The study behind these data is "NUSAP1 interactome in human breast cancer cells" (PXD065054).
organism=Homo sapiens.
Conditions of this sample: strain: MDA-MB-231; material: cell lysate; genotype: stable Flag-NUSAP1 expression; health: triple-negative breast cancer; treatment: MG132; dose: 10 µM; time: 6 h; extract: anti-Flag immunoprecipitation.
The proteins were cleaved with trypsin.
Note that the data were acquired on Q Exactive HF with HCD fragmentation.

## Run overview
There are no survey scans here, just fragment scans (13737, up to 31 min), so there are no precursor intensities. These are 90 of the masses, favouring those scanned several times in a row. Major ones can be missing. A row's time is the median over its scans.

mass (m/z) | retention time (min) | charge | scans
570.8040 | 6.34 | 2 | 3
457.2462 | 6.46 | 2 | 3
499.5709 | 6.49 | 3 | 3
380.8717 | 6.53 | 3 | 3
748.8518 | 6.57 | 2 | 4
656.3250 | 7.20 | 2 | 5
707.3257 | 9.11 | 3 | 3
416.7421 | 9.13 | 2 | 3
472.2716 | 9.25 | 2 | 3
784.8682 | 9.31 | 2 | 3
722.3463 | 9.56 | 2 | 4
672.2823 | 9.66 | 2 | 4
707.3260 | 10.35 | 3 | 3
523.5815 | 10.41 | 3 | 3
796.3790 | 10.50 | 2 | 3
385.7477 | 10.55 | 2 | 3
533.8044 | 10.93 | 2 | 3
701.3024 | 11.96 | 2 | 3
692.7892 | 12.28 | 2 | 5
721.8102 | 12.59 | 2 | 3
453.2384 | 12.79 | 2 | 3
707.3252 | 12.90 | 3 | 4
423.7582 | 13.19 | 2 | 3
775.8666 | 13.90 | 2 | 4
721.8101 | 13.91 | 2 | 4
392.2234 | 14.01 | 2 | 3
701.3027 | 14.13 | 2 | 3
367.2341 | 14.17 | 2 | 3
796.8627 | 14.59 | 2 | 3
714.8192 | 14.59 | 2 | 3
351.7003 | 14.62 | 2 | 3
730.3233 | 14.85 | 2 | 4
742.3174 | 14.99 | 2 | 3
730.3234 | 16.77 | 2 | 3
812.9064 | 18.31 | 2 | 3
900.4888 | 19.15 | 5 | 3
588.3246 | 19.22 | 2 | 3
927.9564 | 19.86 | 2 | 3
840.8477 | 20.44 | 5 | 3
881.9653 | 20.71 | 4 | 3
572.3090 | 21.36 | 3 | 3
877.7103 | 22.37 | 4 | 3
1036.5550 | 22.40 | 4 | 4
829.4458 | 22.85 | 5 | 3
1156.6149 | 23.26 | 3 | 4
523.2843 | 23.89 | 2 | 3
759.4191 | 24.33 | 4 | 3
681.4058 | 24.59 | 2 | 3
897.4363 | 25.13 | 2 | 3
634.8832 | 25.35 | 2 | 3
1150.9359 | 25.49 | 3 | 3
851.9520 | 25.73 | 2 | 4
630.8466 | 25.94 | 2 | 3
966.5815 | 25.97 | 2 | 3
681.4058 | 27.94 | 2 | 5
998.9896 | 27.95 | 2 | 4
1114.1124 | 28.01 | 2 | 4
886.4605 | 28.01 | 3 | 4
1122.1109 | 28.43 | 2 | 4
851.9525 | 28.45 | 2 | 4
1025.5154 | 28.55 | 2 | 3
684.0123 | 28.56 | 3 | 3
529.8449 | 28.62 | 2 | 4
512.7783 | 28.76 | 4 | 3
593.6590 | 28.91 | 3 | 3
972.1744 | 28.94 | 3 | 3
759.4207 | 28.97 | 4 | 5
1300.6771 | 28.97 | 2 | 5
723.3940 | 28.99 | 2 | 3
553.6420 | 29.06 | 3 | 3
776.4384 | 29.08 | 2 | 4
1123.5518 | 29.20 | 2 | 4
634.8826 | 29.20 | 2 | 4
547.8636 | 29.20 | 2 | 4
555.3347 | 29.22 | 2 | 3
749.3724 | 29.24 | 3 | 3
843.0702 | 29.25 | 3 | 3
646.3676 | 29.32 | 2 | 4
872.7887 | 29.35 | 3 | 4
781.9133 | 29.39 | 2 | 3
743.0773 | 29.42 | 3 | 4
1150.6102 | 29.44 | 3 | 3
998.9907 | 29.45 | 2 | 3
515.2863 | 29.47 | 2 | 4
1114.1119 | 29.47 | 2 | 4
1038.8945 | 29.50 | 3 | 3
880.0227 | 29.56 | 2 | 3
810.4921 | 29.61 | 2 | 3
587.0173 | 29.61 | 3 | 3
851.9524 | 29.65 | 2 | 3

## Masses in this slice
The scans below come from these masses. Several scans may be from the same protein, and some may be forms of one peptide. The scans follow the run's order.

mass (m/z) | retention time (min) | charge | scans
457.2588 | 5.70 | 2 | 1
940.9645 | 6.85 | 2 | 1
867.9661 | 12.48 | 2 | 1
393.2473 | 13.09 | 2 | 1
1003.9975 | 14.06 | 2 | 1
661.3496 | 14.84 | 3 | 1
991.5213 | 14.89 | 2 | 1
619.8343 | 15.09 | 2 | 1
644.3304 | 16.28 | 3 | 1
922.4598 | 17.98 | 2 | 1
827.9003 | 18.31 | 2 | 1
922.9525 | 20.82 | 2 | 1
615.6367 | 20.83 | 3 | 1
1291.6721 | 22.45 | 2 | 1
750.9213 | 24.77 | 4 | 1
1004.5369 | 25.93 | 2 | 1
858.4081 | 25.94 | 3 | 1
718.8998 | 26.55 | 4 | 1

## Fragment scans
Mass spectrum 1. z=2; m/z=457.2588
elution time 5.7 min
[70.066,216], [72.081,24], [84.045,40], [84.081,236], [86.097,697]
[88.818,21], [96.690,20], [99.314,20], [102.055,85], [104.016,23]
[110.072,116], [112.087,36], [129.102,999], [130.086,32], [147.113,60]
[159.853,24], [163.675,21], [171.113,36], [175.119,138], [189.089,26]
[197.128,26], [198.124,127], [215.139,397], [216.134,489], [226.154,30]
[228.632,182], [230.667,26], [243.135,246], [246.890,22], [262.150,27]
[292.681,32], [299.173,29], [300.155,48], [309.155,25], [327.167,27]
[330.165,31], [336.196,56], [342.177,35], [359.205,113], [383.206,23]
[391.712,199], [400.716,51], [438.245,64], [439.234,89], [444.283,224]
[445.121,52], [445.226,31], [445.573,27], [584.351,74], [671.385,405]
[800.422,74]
Candidates:
#1 LESKPPSR (confidence 99%)
From: ATP-dependent RNA helicase DHX30 (DHX30, Q7L2E3)
Interpreted peaks: 70.066: imm. P; 84.045: imm. E-H2O; 84.081: imm. K-NH3; 86.097: imm. L/I; 102.055: imm. E; 112.087: imm. R-NH3; 175.119: y1; 198.124: int(SK-H2O); 215.139: a2; 216.134: int(SK); 226.154: int(KP); 228.632: y4²⁺; 243.135: b2; 262.150: y2; 292.681: y5²⁺; 330.165: b3; 336.196: y6²⁺; 342.177: y3-NH3; 359.205: y3; 391.712: y7-H2O²⁺; 400.716: y7²⁺; 438.245: y4-H2O; 439.234: y4-NH3; 584.351: y5; 671.385: y6; 800.422: y7

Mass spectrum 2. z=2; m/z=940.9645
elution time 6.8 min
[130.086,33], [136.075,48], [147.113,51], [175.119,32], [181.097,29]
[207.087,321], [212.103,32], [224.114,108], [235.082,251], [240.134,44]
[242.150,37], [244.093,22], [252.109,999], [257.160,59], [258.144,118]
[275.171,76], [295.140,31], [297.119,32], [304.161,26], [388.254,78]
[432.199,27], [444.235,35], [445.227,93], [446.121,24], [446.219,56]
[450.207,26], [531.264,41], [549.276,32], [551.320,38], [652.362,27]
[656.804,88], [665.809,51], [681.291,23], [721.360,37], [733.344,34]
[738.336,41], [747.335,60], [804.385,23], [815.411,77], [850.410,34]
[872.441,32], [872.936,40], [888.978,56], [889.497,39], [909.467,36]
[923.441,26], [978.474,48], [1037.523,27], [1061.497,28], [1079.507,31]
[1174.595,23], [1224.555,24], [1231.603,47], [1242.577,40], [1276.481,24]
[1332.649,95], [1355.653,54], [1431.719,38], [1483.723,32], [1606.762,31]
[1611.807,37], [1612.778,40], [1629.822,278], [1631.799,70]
Candidates:
#1 HNPTVTGHQEQTYLQK (confidence 99%)
From: La-related protein 4 (LARP4, Q71RC2)
Interpreted peaks: 130.086: y1-NH3; 136.075: imm. Y; 147.113: y1; 212.103: int(NP); 224.114: a2; 235.082: b2-NH3; 242.150: int(LQ); 252.109: b2; 257.160: y2-H2O; 258.144: y2-NH3; 275.171: y2; 388.254: y3; 432.199: b4-H2O; 450.207: b4; 531.264: b5-H2O; 549.276: b5; 551.320: y4; 652.362: y5; 656.804: b12-H2O²⁺; 665.809: b12²⁺; 738.336: b13-H2O²⁺; 747.335: b13²⁺; 815.411: y14²⁺; 872.441: y15²⁺; 872.936: y15²⁺ iso1; 909.467: y7; 1037.523: y8; 1231.603: y10; 1332.649: y11; 1431.719: y12; 1606.762: b14; 1611.807: y14-H2O; 1612.778: y14-NH3; 1629.822: y14

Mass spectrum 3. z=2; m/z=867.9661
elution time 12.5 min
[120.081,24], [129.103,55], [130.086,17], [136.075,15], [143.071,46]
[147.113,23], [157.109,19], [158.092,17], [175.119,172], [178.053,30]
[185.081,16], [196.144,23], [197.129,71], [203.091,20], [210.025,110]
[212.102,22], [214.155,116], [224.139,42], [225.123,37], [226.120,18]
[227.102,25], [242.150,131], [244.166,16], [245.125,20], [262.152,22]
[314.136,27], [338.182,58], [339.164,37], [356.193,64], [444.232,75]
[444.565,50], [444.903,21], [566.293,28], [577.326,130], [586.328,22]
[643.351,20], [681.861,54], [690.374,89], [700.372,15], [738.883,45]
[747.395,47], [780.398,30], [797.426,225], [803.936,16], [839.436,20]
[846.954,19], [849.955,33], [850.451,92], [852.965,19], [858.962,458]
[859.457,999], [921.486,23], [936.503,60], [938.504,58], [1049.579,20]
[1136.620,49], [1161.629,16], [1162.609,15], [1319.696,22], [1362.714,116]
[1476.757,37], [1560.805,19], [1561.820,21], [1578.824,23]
Candidates:
#1 QLNPESIRPGGPGGLSR (confidence 99%)
From: ATP-dependent RNA helicase DHX30 (DHX30, Q7L2E3)
Interpreted peaks: 157.109: y1-H2O; 158.092: y1-NH3; 175.119: y1; 212.102: int(NP); 214.155: a2; 224.139: b2-H2O; 225.123: b2-NH3; 227.102: int(PE); 242.150: b2; 245.125: y2-NH3; 262.152: y2; 314.136: int(PES); 338.182: b3-H2O; 339.164: b3-NH3; 356.193: b3; 566.293: b11-H2O²⁺; 577.326: y12²⁺; 586.328: y6; 643.351: y7; 681.861: y14-NH3²⁺; 690.374: y14²⁺; 700.372: y8; 738.883: y15-NH3²⁺; 747.395: y15²⁺; 780.398: y9-NH3; 797.426: y9; 803.936: y16²⁺; 858.962: prec-H2O²⁺; 859.457: prec-NH3²⁺; 921.486: b8-NH3; 936.503: y10-NH3; 938.504: b8; 1049.579: y11-NH3; 1136.620: y12-NH3; 1362.714: y14-NH3; 1476.757: y15-NH3; 1560.805: b16; 1561.820: b16 iso1

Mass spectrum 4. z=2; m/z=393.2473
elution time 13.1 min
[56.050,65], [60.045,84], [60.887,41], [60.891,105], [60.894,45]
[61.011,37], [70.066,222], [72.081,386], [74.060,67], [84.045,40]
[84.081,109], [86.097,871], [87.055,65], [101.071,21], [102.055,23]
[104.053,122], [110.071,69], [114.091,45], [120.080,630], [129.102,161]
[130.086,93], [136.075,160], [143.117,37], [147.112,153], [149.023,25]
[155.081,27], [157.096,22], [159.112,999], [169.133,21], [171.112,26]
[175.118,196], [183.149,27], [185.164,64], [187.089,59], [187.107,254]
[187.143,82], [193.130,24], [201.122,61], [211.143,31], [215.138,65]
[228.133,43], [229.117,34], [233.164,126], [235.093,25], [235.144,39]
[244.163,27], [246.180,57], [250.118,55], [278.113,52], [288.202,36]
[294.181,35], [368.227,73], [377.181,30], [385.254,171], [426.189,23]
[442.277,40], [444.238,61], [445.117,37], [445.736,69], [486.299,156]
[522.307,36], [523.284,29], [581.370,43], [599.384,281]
Candidates:
#1 SVLTPLR (confidence 98%)
From: Zinc finger CCCH domain-containing protein 11A (ZC3H11A, O75152)
Interpreted peaks: 60.045: a1; 70.066: imm. P; 72.081: imm. V; 74.060: imm. T; 86.097: imm. L/I; 159.112: a2; 175.118: y1; 183.149: int(PL-CO); 187.107: b2; 187.143: int(LT-CO); 211.143: int(PL); 215.138: int(LT); 235.144: y4-NH3²⁺; 288.202: y2; 368.227: y3-NH3; 385.254: y3; 486.299: y4; 581.370: y5-H2O; 599.384: y5

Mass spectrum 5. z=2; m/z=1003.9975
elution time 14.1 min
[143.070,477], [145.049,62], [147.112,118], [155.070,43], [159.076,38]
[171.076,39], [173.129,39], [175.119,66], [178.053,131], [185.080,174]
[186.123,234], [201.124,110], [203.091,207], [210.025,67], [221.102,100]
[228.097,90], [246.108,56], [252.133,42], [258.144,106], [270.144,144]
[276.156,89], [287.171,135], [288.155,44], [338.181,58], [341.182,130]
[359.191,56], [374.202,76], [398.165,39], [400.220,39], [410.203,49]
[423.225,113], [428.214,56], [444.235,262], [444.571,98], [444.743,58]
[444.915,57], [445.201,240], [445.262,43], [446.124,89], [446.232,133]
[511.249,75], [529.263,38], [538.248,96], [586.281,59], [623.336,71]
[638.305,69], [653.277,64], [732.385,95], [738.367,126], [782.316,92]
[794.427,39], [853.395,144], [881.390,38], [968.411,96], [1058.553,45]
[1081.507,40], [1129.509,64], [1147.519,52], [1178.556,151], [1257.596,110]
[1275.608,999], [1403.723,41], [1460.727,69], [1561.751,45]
Candidates:
#1 LSSASTGKPPLSVEDDFEK (confidence 99%)
From: Zinc finger CCCH domain-containing protein 11A (ZC3H11A, O75152) (or a close relative)
Interpreted peaks: 147.112: y1; 159.076: int(SA); 173.129: a2; 186.123: int(GK); 201.124: b2; 228.097: int(SSA-H2O); 246.108: int(SSA); 258.144: y2-H2O; 270.144: b3-H2O; 276.156: y2; 287.171: int(TGK); 288.155: b3; 341.182: b4-H2O; 359.191: b4; 374.202: int(STGK); 423.225: y3; 428.214: b5-H2O; 446.232: b5; 529.263: b6-H2O; 538.248: y4; 586.281: b7-H2O; 623.336: int(PPLSVE); 638.305: y11²⁺; 653.277: y5; 732.385: b8; 782.316: y6; 881.390: y7; 968.411: y8; 1081.507: y9; 1178.556: y10; 1257.596: y11-H2O; 1275.608: y11; 1403.723: y12; 1460.727: y13; 1561.751: y14

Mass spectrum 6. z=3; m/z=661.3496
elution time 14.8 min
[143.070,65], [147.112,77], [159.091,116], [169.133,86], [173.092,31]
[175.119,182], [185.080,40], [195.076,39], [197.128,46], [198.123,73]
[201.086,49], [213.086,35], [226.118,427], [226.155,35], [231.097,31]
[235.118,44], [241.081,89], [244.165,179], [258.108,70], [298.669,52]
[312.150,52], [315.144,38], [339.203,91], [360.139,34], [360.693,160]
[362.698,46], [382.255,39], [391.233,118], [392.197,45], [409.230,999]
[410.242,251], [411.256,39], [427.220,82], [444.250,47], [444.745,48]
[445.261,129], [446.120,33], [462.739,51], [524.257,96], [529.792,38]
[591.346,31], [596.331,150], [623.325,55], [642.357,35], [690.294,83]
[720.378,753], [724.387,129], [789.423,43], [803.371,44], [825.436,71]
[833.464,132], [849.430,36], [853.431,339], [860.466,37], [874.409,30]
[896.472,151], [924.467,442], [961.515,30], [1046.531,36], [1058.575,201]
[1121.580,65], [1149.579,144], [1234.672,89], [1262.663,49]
Candidates:
#1 RGPVWQEAPQLPVDPHR (confidence 99%)
From: ATP-dependent RNA helicase DHX30 (DHX30, Q7L2E3)
Interpreted peaks: 159.091: imm. W; 169.133: int(PV-CO); 173.092: int(EA-CO); 175.119: y1; 197.128: int(PV); 198.123: int(PQ-CO); 201.086: int(EA); 213.086: int(DP); 226.118: int(PQ); 235.118: int(PH); 258.108: int(QE); 298.669: b5²⁺; 315.144: int(WQ); 339.203: int(PQL); 360.693: y6²⁺; 362.698: b6²⁺; 409.230: y3; 410.242: int(APQL); 427.220: b7²⁺; 462.739: b8²⁺; 524.257: y4; 529.792: y9²⁺; 596.331: b5; 623.325: y5; 720.378: y6; 724.387: b6; 825.436: a7; 833.464: y7; 853.431: b7; 896.472: a8; 924.467: b8; 961.515: y8; 1058.575: y9; 1121.580: a10; 1149.579: b10; 1234.672: a11; 1262.663: b11
Apparently also in the isolation window: SDKTEEIAEEEETVFPK [z=3] - 147.112: y1; 244.165: y2; 391.233: y3; 591.346: y5; 690.294: b6; 849.430: y7; 874.409: b8

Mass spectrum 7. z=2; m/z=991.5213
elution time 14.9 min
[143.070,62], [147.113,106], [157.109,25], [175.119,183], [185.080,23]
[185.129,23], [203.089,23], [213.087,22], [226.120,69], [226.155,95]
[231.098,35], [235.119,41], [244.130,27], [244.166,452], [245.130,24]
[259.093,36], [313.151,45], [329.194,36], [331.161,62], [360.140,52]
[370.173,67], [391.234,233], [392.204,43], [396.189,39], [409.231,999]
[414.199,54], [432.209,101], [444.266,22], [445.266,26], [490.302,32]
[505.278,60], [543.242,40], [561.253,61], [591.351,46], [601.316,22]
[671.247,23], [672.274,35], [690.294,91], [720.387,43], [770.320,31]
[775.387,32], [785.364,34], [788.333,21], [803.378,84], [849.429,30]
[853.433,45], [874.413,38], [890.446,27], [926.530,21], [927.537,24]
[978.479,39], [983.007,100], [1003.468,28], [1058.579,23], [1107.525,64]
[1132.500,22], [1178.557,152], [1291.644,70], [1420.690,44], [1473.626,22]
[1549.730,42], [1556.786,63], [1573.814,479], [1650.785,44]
Same neutral mass as scan 6, at another charge and at about the same time. Shared peaks include scan 6's b7, y1, y3 and y9.
Candidates:
#1 RGPVWQEAPQLPVDPHR (confidence 90%)
From: ATP-dependent RNA helicase DHX30 (DHX30, Q7L2E3)
Interpreted peaks: 157.109: y1-H2O; 175.119: y1; 392.204: y3-NH3; 409.231: y3; 853.433: b7; 983.007: prec-NH3²⁺; 1058.579: y9; 1556.786: b14-NH3; 1573.814: b14
Apparently also in the isolation window: SDKTEEIAEEEETVFPK [z=2] - 147.113: y1; 244.166: y2; 331.161: b3; 391.234: y3; 432.209: b4; 490.302: y4; 561.253: b5; 591.351: y5; 690.294: b6; 803.378: b7; 874.413: b8; 978.479: y8; 1107.525: y9; 1132.500: b10; 1178.557: y10; 1291.644: y11; 1420.690: y12; 1549.730: y13; 1650.785: y14

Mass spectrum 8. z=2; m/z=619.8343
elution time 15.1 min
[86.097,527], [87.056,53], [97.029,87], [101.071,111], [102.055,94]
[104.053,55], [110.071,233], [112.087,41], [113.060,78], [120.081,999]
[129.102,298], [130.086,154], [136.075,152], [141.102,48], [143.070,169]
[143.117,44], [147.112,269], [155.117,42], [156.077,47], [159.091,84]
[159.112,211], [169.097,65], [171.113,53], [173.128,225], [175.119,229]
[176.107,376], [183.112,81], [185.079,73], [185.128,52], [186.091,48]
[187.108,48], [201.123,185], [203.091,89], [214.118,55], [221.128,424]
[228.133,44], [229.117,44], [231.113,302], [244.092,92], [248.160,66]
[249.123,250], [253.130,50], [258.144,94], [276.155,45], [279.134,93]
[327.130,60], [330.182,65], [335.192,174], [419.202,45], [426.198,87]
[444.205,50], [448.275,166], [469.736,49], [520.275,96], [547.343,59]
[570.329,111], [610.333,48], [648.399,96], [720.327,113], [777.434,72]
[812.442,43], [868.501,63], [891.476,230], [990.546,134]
Candidates:
#1 FTVNETVLSTK (confidence 99%)
From: Nucleolar pre-ribosomal-associated protein 1 (URB1, O60287)
Interpreted peaks: 86.097: imm. L/I; 87.056: imm. N; 102.055: imm. E; 120.081: imm. F; 129.102: y1-H2O; 130.086: y1-NH3; 147.112: y1; 173.128: int(TV-CO); 183.112: int(TV-H2O); 201.123: int(TV); 214.118: int(VN); 221.128: a2; 231.113: b2-H2O; 244.092: int(NE); 248.160: y2; 249.123: b2; 330.182: b3-H2O; 335.192: y3; 444.205: int(TVNE); 448.275: y4; 547.343: y5; 777.434: y7; 891.476: y8; 990.546: y9

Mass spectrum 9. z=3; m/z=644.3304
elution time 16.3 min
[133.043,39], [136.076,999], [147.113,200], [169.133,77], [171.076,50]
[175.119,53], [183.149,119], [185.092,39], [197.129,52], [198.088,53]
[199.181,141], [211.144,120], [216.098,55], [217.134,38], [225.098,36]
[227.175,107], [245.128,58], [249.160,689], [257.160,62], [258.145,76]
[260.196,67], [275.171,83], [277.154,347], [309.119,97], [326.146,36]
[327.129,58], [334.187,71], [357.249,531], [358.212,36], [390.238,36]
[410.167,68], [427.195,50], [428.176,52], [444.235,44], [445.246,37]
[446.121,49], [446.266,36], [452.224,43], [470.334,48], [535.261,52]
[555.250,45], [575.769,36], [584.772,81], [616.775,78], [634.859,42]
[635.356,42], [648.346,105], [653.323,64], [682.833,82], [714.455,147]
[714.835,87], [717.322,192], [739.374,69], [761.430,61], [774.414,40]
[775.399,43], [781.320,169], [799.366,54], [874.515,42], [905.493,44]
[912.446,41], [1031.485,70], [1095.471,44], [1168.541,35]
Candidates:
#1 YLILPVHSNIPM(+15.99)M(+15.99)DQK (confidence 99%)
From: ATP-dependent RNA helicase DHX30 (DHX30, Q7L2E3)
Interpreted peaks: 136.076: imm. Y; 147.113: y1; 169.133: int(PV-CO); 183.149: int(LP-CO); 197.129: int(PV); 199.181: int(LI-CO); 211.144: int(LP); 225.098: int(HS); 227.175: int(LI); 249.160: a2; 257.160: y2-H2O; 258.145: y2-NH3; 275.171: y2; 277.154: b2; 334.187: int(PVH); 390.238: b3; 452.224: int(HSNI); 535.261: int(PVHSN); 584.772: y10-CH4SO²⁺; 616.775: y10²⁺; 648.346: int(PVHSNI); 682.833: y12-CH4SO²⁺; 714.835: y12²⁺; 717.322: y6-CH4SO; 781.320: y6; 1031.485: y9-CH4SO; 1095.471: y9; 1168.541: y10-CH4SO

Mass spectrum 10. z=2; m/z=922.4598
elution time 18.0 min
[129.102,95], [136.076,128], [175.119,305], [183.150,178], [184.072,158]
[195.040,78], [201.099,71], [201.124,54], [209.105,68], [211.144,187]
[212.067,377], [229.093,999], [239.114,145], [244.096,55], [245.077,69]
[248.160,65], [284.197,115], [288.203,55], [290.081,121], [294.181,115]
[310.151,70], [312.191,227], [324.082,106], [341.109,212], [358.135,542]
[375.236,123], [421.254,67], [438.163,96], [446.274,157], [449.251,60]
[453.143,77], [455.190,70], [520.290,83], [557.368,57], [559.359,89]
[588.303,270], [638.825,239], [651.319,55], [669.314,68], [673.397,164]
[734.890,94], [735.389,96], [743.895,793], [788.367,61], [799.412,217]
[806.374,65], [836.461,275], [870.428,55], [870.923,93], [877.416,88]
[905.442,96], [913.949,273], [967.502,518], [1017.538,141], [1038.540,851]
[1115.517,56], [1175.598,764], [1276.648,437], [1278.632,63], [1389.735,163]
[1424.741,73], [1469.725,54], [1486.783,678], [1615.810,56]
Candidates:
#1 NNEPLTHAMYNLASLR (confidence 99%)
From: ATP-dependent RNA helicase DHX30 (DHX30, Q7L2E3)
Interpreted peaks: 136.076: imm. Y; 175.119: y1; 183.150: int(PL-CO); 201.099: a2; 201.124: int(SL); 209.105: int(HA); 211.144: int(PL); 212.067: b2-NH3; 229.093: b2; 239.114: int(TH); 288.203: y2; 294.181: int(PLT-H2O); 310.151: int(THA); 312.191: int(PLT); 341.109: b3-NH3; 358.135: b3; 375.236: y3; 438.163: b4-NH3; 446.274: y4; 449.251: int(PLTH); 455.190: b4; 520.290: int(PLTHA); 559.359: y5; 588.303: y10²⁺; 638.825: y11²⁺; 669.314: b6; 673.397: y6; 734.890: y13-H2O²⁺; 735.389: y13-NH3²⁺; 743.895: y13²⁺; 788.367: b7-H2O; 799.412: y14-H2O²⁺; 806.374: b7; 836.461: y7; 877.416: b8; 913.949: prec-NH3²⁺; 967.502: y8; 1038.540: y9; 1175.598: y10; 1276.648: y11; 1389.735: y12; 1486.783: y13

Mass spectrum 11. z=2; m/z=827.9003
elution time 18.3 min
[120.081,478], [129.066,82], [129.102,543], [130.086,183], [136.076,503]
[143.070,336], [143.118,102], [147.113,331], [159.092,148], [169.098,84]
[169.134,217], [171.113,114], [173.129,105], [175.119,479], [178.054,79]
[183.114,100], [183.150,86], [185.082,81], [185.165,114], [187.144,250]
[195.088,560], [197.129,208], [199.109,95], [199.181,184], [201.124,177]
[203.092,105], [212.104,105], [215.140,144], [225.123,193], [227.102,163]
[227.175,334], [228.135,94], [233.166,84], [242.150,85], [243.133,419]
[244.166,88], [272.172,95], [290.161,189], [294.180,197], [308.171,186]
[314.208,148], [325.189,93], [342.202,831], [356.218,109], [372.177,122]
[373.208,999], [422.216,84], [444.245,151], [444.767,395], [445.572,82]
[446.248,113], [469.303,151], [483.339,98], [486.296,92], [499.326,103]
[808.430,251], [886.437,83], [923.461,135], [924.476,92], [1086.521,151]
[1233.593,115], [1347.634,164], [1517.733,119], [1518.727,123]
Candidates:
#1 HGINFYDASLGTFGR (confidence 99%)
From: Nucleolar pre-ribosomal-associated protein 1 (URB1, O60287)
Interpreted peaks: 120.081: imm. F; 136.076: imm. Y; 175.119: y1; 195.088: b2; 290.161: b3-H2O; 308.171: b3; 422.216: b4; 808.430: y8; 923.461: y9; 1086.521: y10; 1233.593: y11; 1347.634: y12; 1517.733: y14; 1518.727: y14 iso1

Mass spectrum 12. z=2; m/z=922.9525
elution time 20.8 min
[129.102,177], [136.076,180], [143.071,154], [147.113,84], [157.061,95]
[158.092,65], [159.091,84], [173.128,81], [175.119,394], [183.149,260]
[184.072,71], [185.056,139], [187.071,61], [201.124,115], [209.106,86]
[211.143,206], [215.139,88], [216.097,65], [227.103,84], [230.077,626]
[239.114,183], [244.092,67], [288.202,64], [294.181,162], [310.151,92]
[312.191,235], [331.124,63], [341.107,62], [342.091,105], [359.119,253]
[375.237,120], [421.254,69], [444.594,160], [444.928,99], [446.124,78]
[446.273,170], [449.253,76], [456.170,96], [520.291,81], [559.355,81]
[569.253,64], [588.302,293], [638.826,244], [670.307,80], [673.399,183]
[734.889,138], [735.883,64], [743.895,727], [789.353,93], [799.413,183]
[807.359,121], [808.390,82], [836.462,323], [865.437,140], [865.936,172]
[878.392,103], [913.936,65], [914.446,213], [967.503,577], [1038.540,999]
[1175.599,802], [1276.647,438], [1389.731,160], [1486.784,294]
Relative to scan 10, the neutral mass is about 0.99 Da heavier. Shared peaks include scan 10's y9, y10, y10²⁺, y11, y11²⁺, y12, y13 and y13²⁺. Moved by the same mass: scan 10's b2 to 230.077, b3 to 359.119, b4 to 456.170, b6 to 670.307, b7 to 807.359.
Candidates:
#1 N(+0.98)NEPLTHAMYNLASLR (confidence 85%)
#2 NN(+0.98)EPLTHAMYNLASLR (confidence 15%)
From: ATP-dependent RNA helicase DHX30 (DHX30, Q7L2E3)
Interpreted peaks (best match): 136.076: imm. Y; 158.092: y1-NH3; 173.128: int(SL-CO); 175.119: y1; 183.149: int(PL-CO); 201.124: int(SL); 211.143: int(PL); 215.139: int(LT); 216.097: int(NE-CO); 227.103: int(EP); 230.077: b2; 239.114: int(TH); 244.092: int(NE); 288.202: y2; 294.181: int(PLT-H2O); 310.151: int(THA); 312.191: int(PLT); 331.124: a3; 341.107: b3-H2O; 342.091: b3-NH3; 359.119: b3; 375.237: y3; 446.273: y4; 449.253: int(PLTH); 456.170: b4; 520.291: int(PLTHA); 559.355: y5; 569.253: b5; 588.302: y10²⁺; 638.826: y11²⁺; 670.307: b6; 673.399: y6; 734.889: y13-H2O²⁺; 743.895: y13²⁺; 789.353: b7-H2O; 799.413: y14-H2O²⁺; 807.359: b7; 836.462: y7; 865.437: y15²⁺; 865.936: y15²⁺ iso1; 878.392: b8; 914.446: prec-NH3²⁺; 967.503: y8; 1038.540: y9; 1175.599: y10; 1276.647: y11; 1389.731: y12; 1486.784: y13

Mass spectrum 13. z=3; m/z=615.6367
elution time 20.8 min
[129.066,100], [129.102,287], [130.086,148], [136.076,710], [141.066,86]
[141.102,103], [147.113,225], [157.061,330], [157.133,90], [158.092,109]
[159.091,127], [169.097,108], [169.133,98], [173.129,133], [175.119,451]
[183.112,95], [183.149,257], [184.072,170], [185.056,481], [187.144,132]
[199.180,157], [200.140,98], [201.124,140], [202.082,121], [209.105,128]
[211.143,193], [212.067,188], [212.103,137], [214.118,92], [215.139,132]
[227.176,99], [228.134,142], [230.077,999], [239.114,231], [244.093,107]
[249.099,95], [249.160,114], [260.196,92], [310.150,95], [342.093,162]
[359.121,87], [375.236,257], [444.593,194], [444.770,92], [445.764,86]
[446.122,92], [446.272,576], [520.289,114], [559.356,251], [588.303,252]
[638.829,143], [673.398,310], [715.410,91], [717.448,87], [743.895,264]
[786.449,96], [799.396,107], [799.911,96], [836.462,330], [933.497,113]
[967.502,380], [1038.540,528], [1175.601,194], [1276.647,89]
Same neutral mass as scan 12, at another charge and at about the same time. A modification may sit on another residue here, which would move the fragments between the two sites. Recurring here: that scan's y7, y8, y9, y10, y10²⁺, y11, y11²⁺ and y13²⁺.
Candidates:
#1 NN(+0.98)EPLTHAMYNLASLR (confidence 65%)
#2 N(+0.98)NEPLTHAMYNLASLR (confidence 35%)
From: ATP-dependent RNA helicase DHX30 (DHX30, Q7L2E3)
Interpreted peaks (best match): 136.076: imm. Y; 158.092: y1-NH3; 173.129: int(SL-CO); 175.119: y1; 183.112: int(SL-H2O); 183.149: int(PL-CO); 187.144: int(LT-CO); 200.140: int(NL-CO); 201.124: int(SL); 202.082: a2; 209.105: int(HA); 211.143: int(PL); 212.067: b2-H2O; 215.139: int(LT); 228.134: int(NL); 230.077: b2; 239.114: int(TH); 310.150: int(THA); 342.093: b3-NH3; 359.121: b3; 375.236: y3; 446.272: y4; 520.289: int(PLTHA); 559.356: y5; 588.303: y10²⁺; 638.829: y11²⁺; 673.398: y6; 743.895: y13²⁺; 799.911: y14-NH3²⁺; 836.462: y7; 967.502: y8; 1038.540: y9; 1175.601: y10; 1276.647: y11

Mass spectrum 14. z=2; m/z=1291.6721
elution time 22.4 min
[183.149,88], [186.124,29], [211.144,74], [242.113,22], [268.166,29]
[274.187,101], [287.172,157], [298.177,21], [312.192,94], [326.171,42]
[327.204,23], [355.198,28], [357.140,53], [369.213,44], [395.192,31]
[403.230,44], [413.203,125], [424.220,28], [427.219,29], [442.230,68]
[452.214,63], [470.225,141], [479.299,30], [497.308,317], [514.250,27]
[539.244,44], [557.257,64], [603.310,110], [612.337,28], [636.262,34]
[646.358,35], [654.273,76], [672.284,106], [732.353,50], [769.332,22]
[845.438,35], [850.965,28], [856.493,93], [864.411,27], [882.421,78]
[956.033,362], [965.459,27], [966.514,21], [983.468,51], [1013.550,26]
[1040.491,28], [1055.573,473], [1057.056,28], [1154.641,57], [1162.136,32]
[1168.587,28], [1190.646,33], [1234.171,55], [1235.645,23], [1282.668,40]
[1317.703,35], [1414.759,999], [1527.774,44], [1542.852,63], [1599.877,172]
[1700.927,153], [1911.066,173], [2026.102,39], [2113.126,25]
Candidates:
#1 DSGPLSDPITGKPYVPLLEAEEVR (confidence 99%)
From: ATP-dependent RNA helicase DHX30 (DHX30, Q7L2E3)
Interpreted peaks: 183.149: int(PL-CO); 186.124: int(GK); 211.144: int(PL); 242.113: int(SGP); 268.166: int(GPL); 274.187: y2; 287.172: int(TGK); 298.177: int(PLS); 312.192: int(PIT); 326.171: int(DPI); 355.198: int(SGPL); 357.140: b4; 369.213: int(PITG); 403.230: y3; 413.203: int(PLSD); 427.219: int(DPIT); 442.230: a5; 452.214: b5-H2O; 470.225: b5; 497.308: int(PITGK); 539.244: b6-H2O; 557.257: b6; 603.310: y5; 654.273: b7-H2O; 672.284: b7; 732.353: y6; 769.332: b8; 845.438: y7; 850.965: y15²⁺; 864.411: b9-H2O; 882.421: b9; 956.033: y17²⁺; 965.459: b10-H2O; 983.468: b10; 1013.550: y18²⁺; 1040.491: b11; 1055.573: y9; 1057.056: y19²⁺; 1154.641: y10; 1162.136: y21²⁺; 1168.587: b12; 1190.646: y22²⁺; 1282.668: prec-H2O²⁺; 1317.703: y11; 1414.759: y12; 1527.774: b15; 1542.852: y13; 1599.877: y14; 1700.927: y15; 1911.066: y17; 2026.102: y18; 2113.126: y19

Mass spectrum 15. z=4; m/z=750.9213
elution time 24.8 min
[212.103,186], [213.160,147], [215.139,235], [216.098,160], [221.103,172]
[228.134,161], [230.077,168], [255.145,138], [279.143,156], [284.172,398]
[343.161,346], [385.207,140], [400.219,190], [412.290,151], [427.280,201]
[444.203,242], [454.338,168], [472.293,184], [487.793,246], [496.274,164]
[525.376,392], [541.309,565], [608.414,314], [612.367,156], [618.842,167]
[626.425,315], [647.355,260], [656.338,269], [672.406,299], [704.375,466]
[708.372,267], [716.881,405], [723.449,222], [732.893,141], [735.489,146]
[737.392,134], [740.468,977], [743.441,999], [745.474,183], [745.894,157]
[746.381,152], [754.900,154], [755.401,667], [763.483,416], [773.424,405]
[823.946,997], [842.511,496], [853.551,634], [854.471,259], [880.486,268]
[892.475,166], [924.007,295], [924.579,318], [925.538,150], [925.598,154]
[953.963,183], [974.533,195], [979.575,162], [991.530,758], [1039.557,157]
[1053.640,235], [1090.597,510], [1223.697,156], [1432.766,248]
Candidates:
#1 KIVLATNIAETSITINDIVHVVDSGLHK (confidence 99%)
From: ATP-dependent RNA helicase DHX30 (DHX30, Q7L2E3)
Interpreted peaks: 213.160: int(IV); 215.139: int(IT); 216.098: int(TN); 228.134: int(NI); 230.077: int(ND); 284.172: y2; 343.161: int(IND); 400.219: int(LATN); 427.280: b8²⁺; 454.338: b4; 496.274: y9²⁺; 525.376: b5; 541.309: y5; 608.414: b6-H2O; 626.425: b6; 656.338: y6; 708.372: y13-NH3²⁺; 716.881: y13²⁺; 723.449: b7-NH3; 737.392: y7-H2O; 740.468: b7; 755.401: y7; 773.424: y14²⁺; 823.946: y15²⁺; 853.551: b8; 854.471: y8; 880.486: y16²⁺; 924.007: y17²⁺; 924.579: b9; 974.533: y18²⁺; 991.530: y9; 1053.640: b10; 1090.597: y10; 1223.697: b12-H2O; 1432.766: y13

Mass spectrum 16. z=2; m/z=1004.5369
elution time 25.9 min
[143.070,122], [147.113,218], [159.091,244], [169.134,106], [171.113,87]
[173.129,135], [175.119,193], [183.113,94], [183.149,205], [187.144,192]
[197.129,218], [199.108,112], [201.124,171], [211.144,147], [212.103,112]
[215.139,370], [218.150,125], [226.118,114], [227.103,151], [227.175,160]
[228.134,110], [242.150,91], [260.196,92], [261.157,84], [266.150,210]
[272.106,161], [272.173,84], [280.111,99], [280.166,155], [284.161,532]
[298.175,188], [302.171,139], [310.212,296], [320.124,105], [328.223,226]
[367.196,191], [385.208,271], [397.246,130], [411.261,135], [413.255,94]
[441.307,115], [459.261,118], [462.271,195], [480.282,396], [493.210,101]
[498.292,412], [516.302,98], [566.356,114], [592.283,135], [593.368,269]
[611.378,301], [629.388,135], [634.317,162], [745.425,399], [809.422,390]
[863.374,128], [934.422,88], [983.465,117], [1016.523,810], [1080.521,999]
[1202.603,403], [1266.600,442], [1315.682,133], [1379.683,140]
Candidates:
#1 LSTLTLLWPC(+71.04)PM(+15.99)TFVAK (confidence 90%)
From: ATP-dependent RNA helicase DHX30 (DHX30, Q7L2E3)
Interpreted peaks: 147.113: y1; 159.091: imm. W; 173.129: a2; 183.113: b2-H2O; 201.124: b2; 218.150: y2; 284.161: b3-H2O; 302.171: b3; 310.212: int(LTL-H2O); 328.223: int(LTL); 397.246: b4-H2O; 413.255: int(LLW); 441.307: int(LTLL); 493.210: int(PM(+15.99)TF); 498.292: b5-H2O; 516.302: b5; 592.283: int(PM(+15.99)TFV); 611.378: b6-H2O; 629.388: b6; 745.425: y7-CH4SO; 809.422: y7; 983.465: y8; 1016.523: y9-CH4SO; 1080.521: y9; 1202.603: y10-CH4SO; 1266.600: y10; 1315.682: y11-CH4SO; 1379.683: y11

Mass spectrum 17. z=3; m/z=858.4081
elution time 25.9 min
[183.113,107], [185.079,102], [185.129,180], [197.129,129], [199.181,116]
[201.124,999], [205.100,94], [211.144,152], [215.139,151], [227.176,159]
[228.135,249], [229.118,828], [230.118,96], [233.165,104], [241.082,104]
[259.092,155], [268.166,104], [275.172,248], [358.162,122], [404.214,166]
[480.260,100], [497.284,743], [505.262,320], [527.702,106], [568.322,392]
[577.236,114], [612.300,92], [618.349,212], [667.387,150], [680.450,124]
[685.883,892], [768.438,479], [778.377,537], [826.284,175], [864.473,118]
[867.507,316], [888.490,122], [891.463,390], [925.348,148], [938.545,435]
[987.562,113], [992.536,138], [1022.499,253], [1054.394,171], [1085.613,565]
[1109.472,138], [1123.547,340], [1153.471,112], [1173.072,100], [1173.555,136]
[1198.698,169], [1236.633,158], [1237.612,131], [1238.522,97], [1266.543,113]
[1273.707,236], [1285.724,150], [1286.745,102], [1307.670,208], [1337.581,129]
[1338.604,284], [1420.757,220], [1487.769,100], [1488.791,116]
Candidates:
#1 VEEEDDAEHVLALTMLC(+57.02)LTEGAK (confidence 99%)
From: Nucleoplasmin-3 (NPM3, O75607)
Interpreted peaks: 185.129: int(LA); 197.129: int(LT-H2O); 201.124: a2; 215.139: int(LT); 229.118: b2; 241.082: int(EE-H2O); 259.092: int(EE); 275.172: y3; 358.162: b3; 404.214: y4; 505.262: y5; 527.702: b9²⁺; 577.236: b10²⁺; 618.349: y6; 778.377: y7; 891.463: y8; 1022.499: y9; 1054.394: b9; 1123.547: y10; 1153.471: b10; 1236.633: y11; 1266.543: b11; 1307.670: y12; 1337.581: b12; 1420.757: y13

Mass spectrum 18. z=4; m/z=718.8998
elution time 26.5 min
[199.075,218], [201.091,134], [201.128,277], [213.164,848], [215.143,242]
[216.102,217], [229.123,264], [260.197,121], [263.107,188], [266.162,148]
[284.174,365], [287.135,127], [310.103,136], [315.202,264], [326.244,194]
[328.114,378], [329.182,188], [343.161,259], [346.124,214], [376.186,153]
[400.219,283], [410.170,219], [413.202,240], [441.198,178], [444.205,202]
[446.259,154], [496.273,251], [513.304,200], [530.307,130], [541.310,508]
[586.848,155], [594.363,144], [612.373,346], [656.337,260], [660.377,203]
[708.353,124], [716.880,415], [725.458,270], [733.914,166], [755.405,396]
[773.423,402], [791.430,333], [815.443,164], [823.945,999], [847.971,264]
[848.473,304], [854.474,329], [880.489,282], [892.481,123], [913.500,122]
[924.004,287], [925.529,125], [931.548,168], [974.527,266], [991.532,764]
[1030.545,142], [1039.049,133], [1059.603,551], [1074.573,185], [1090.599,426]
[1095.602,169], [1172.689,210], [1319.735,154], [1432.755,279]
Compared with scan 15, the neutral mass is about 128.09 Da lighter. The peaks in common include scan 15's y10, y13, y13²⁺, y14²⁺, y15²⁺, y16²⁺, y17²⁺ and y18²⁺. Moved by the same mass: that scan's b4 to 326.244 (b3 here), b7 to 612.373 (b6 here), b8 to 725.458 (b7 here).
Candidates:
#1 IVLATNIAETSITINDIVHVVDSGLHK (confidence 99%)
From: ATP-dependent RNA helicase DHX30 (DHX30, Q7L2E3)
Interpreted peaks: 266.162: y2-H2O; 284.174: y2; 287.135: int(ATN); 326.244: b3; 329.182: int(TNI); 343.161: int(IND); 400.219: int(LATN); 496.273: y9²⁺; 541.310: y5; 594.363: b6-H2O; 612.373: b6; 656.337: y6; 716.880: y13²⁺; 725.458: b7; 755.405: y7; 773.423: y14²⁺; 823.945: y15²⁺; 854.474: y8; 880.489: y16²⁺; 924.004: y17²⁺; 925.529: b9; 974.527: y18²⁺; 991.532: y9; 1030.545: y19-NH3²⁺; 1039.049: y19²⁺; 1059.603: b20²⁺; 1074.573: y20²⁺; 1090.599: y10; 1095.602: b11-H2O; 1432.755: y13

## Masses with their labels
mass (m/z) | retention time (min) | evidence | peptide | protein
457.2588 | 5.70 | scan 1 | LESKPPSR | DHX30
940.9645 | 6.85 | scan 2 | HNPTVTGHQEQTYLQK | LARP4
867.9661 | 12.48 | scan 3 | QLNPESIRPGGPGGLSR | DHX30
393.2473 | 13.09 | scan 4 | SVLTPLR | ZC3H11A
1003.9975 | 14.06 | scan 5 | LSSASTGKPPLSVEDDFEK | ZC3H11A (or a close relative)
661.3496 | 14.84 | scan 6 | RGPVWQEAPQLPVDPHR | DHX30
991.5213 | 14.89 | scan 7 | RGPVWQEAPQLPVDPHR | DHX30
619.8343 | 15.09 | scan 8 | FTVNETVLSTK | URB1
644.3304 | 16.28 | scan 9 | YLILPVHSNIPM(+15.99)M(+15.99)DQK | DHX30
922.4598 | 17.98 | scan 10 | NNEPLTHAMYNLASLR | DHX30
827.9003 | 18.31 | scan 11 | HGINFYDASLGTFGR | URB1
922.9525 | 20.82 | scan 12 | N(+0.98)NEPLTHAMYNLASLR (site uncertain) | DHX30
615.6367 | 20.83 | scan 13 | NN(+0.98)EPLTHAMYNLASLR (site uncertain) | DHX30
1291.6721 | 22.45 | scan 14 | DSGPLSDPITGKPYVPLLEAEEVR | DHX30
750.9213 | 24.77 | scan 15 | KIVLATNIAETSITINDIVHVVDSGLHK | DHX30
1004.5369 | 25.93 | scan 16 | LSTLTLLWPC(+71.04)PM(+15.99)TFVAK | DHX30
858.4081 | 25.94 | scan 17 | VEEEDDAEHVLALTMLC(+57.02)LTEGAK | NPM3
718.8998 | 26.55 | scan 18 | IVLATNIAETSITINDIVHVVDSGLHK | DHX30

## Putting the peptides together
- Scans 1, 3, 6, 7, 9, 10, 12, 13, 14, 15, 16 and 18: 9 peptides of ATP-dependent RNA helicase DHX30 (DHX30, Q7L2E3). These scans cover residues 167-183, 277-293, 321-336, 389-412, 424-440, 521-528, 699-714 and 726-753 of its 1194 residues.
- Scans 4 and 5: 2 peptides of Zinc finger CCCH domain-containing protein 11A (ZC3H11A, O75152). These scans cover residues 576-582 and 757-775 of its 810 residues. 1 of the peptides could also come from a close relative.
- Scans 8 and 11: 2 peptides of Nucleolar pre-ribosomal-associated protein 1 (URB1, O60287). These scans cover residues 320-334 and 1966-1976 of its 2271 residues.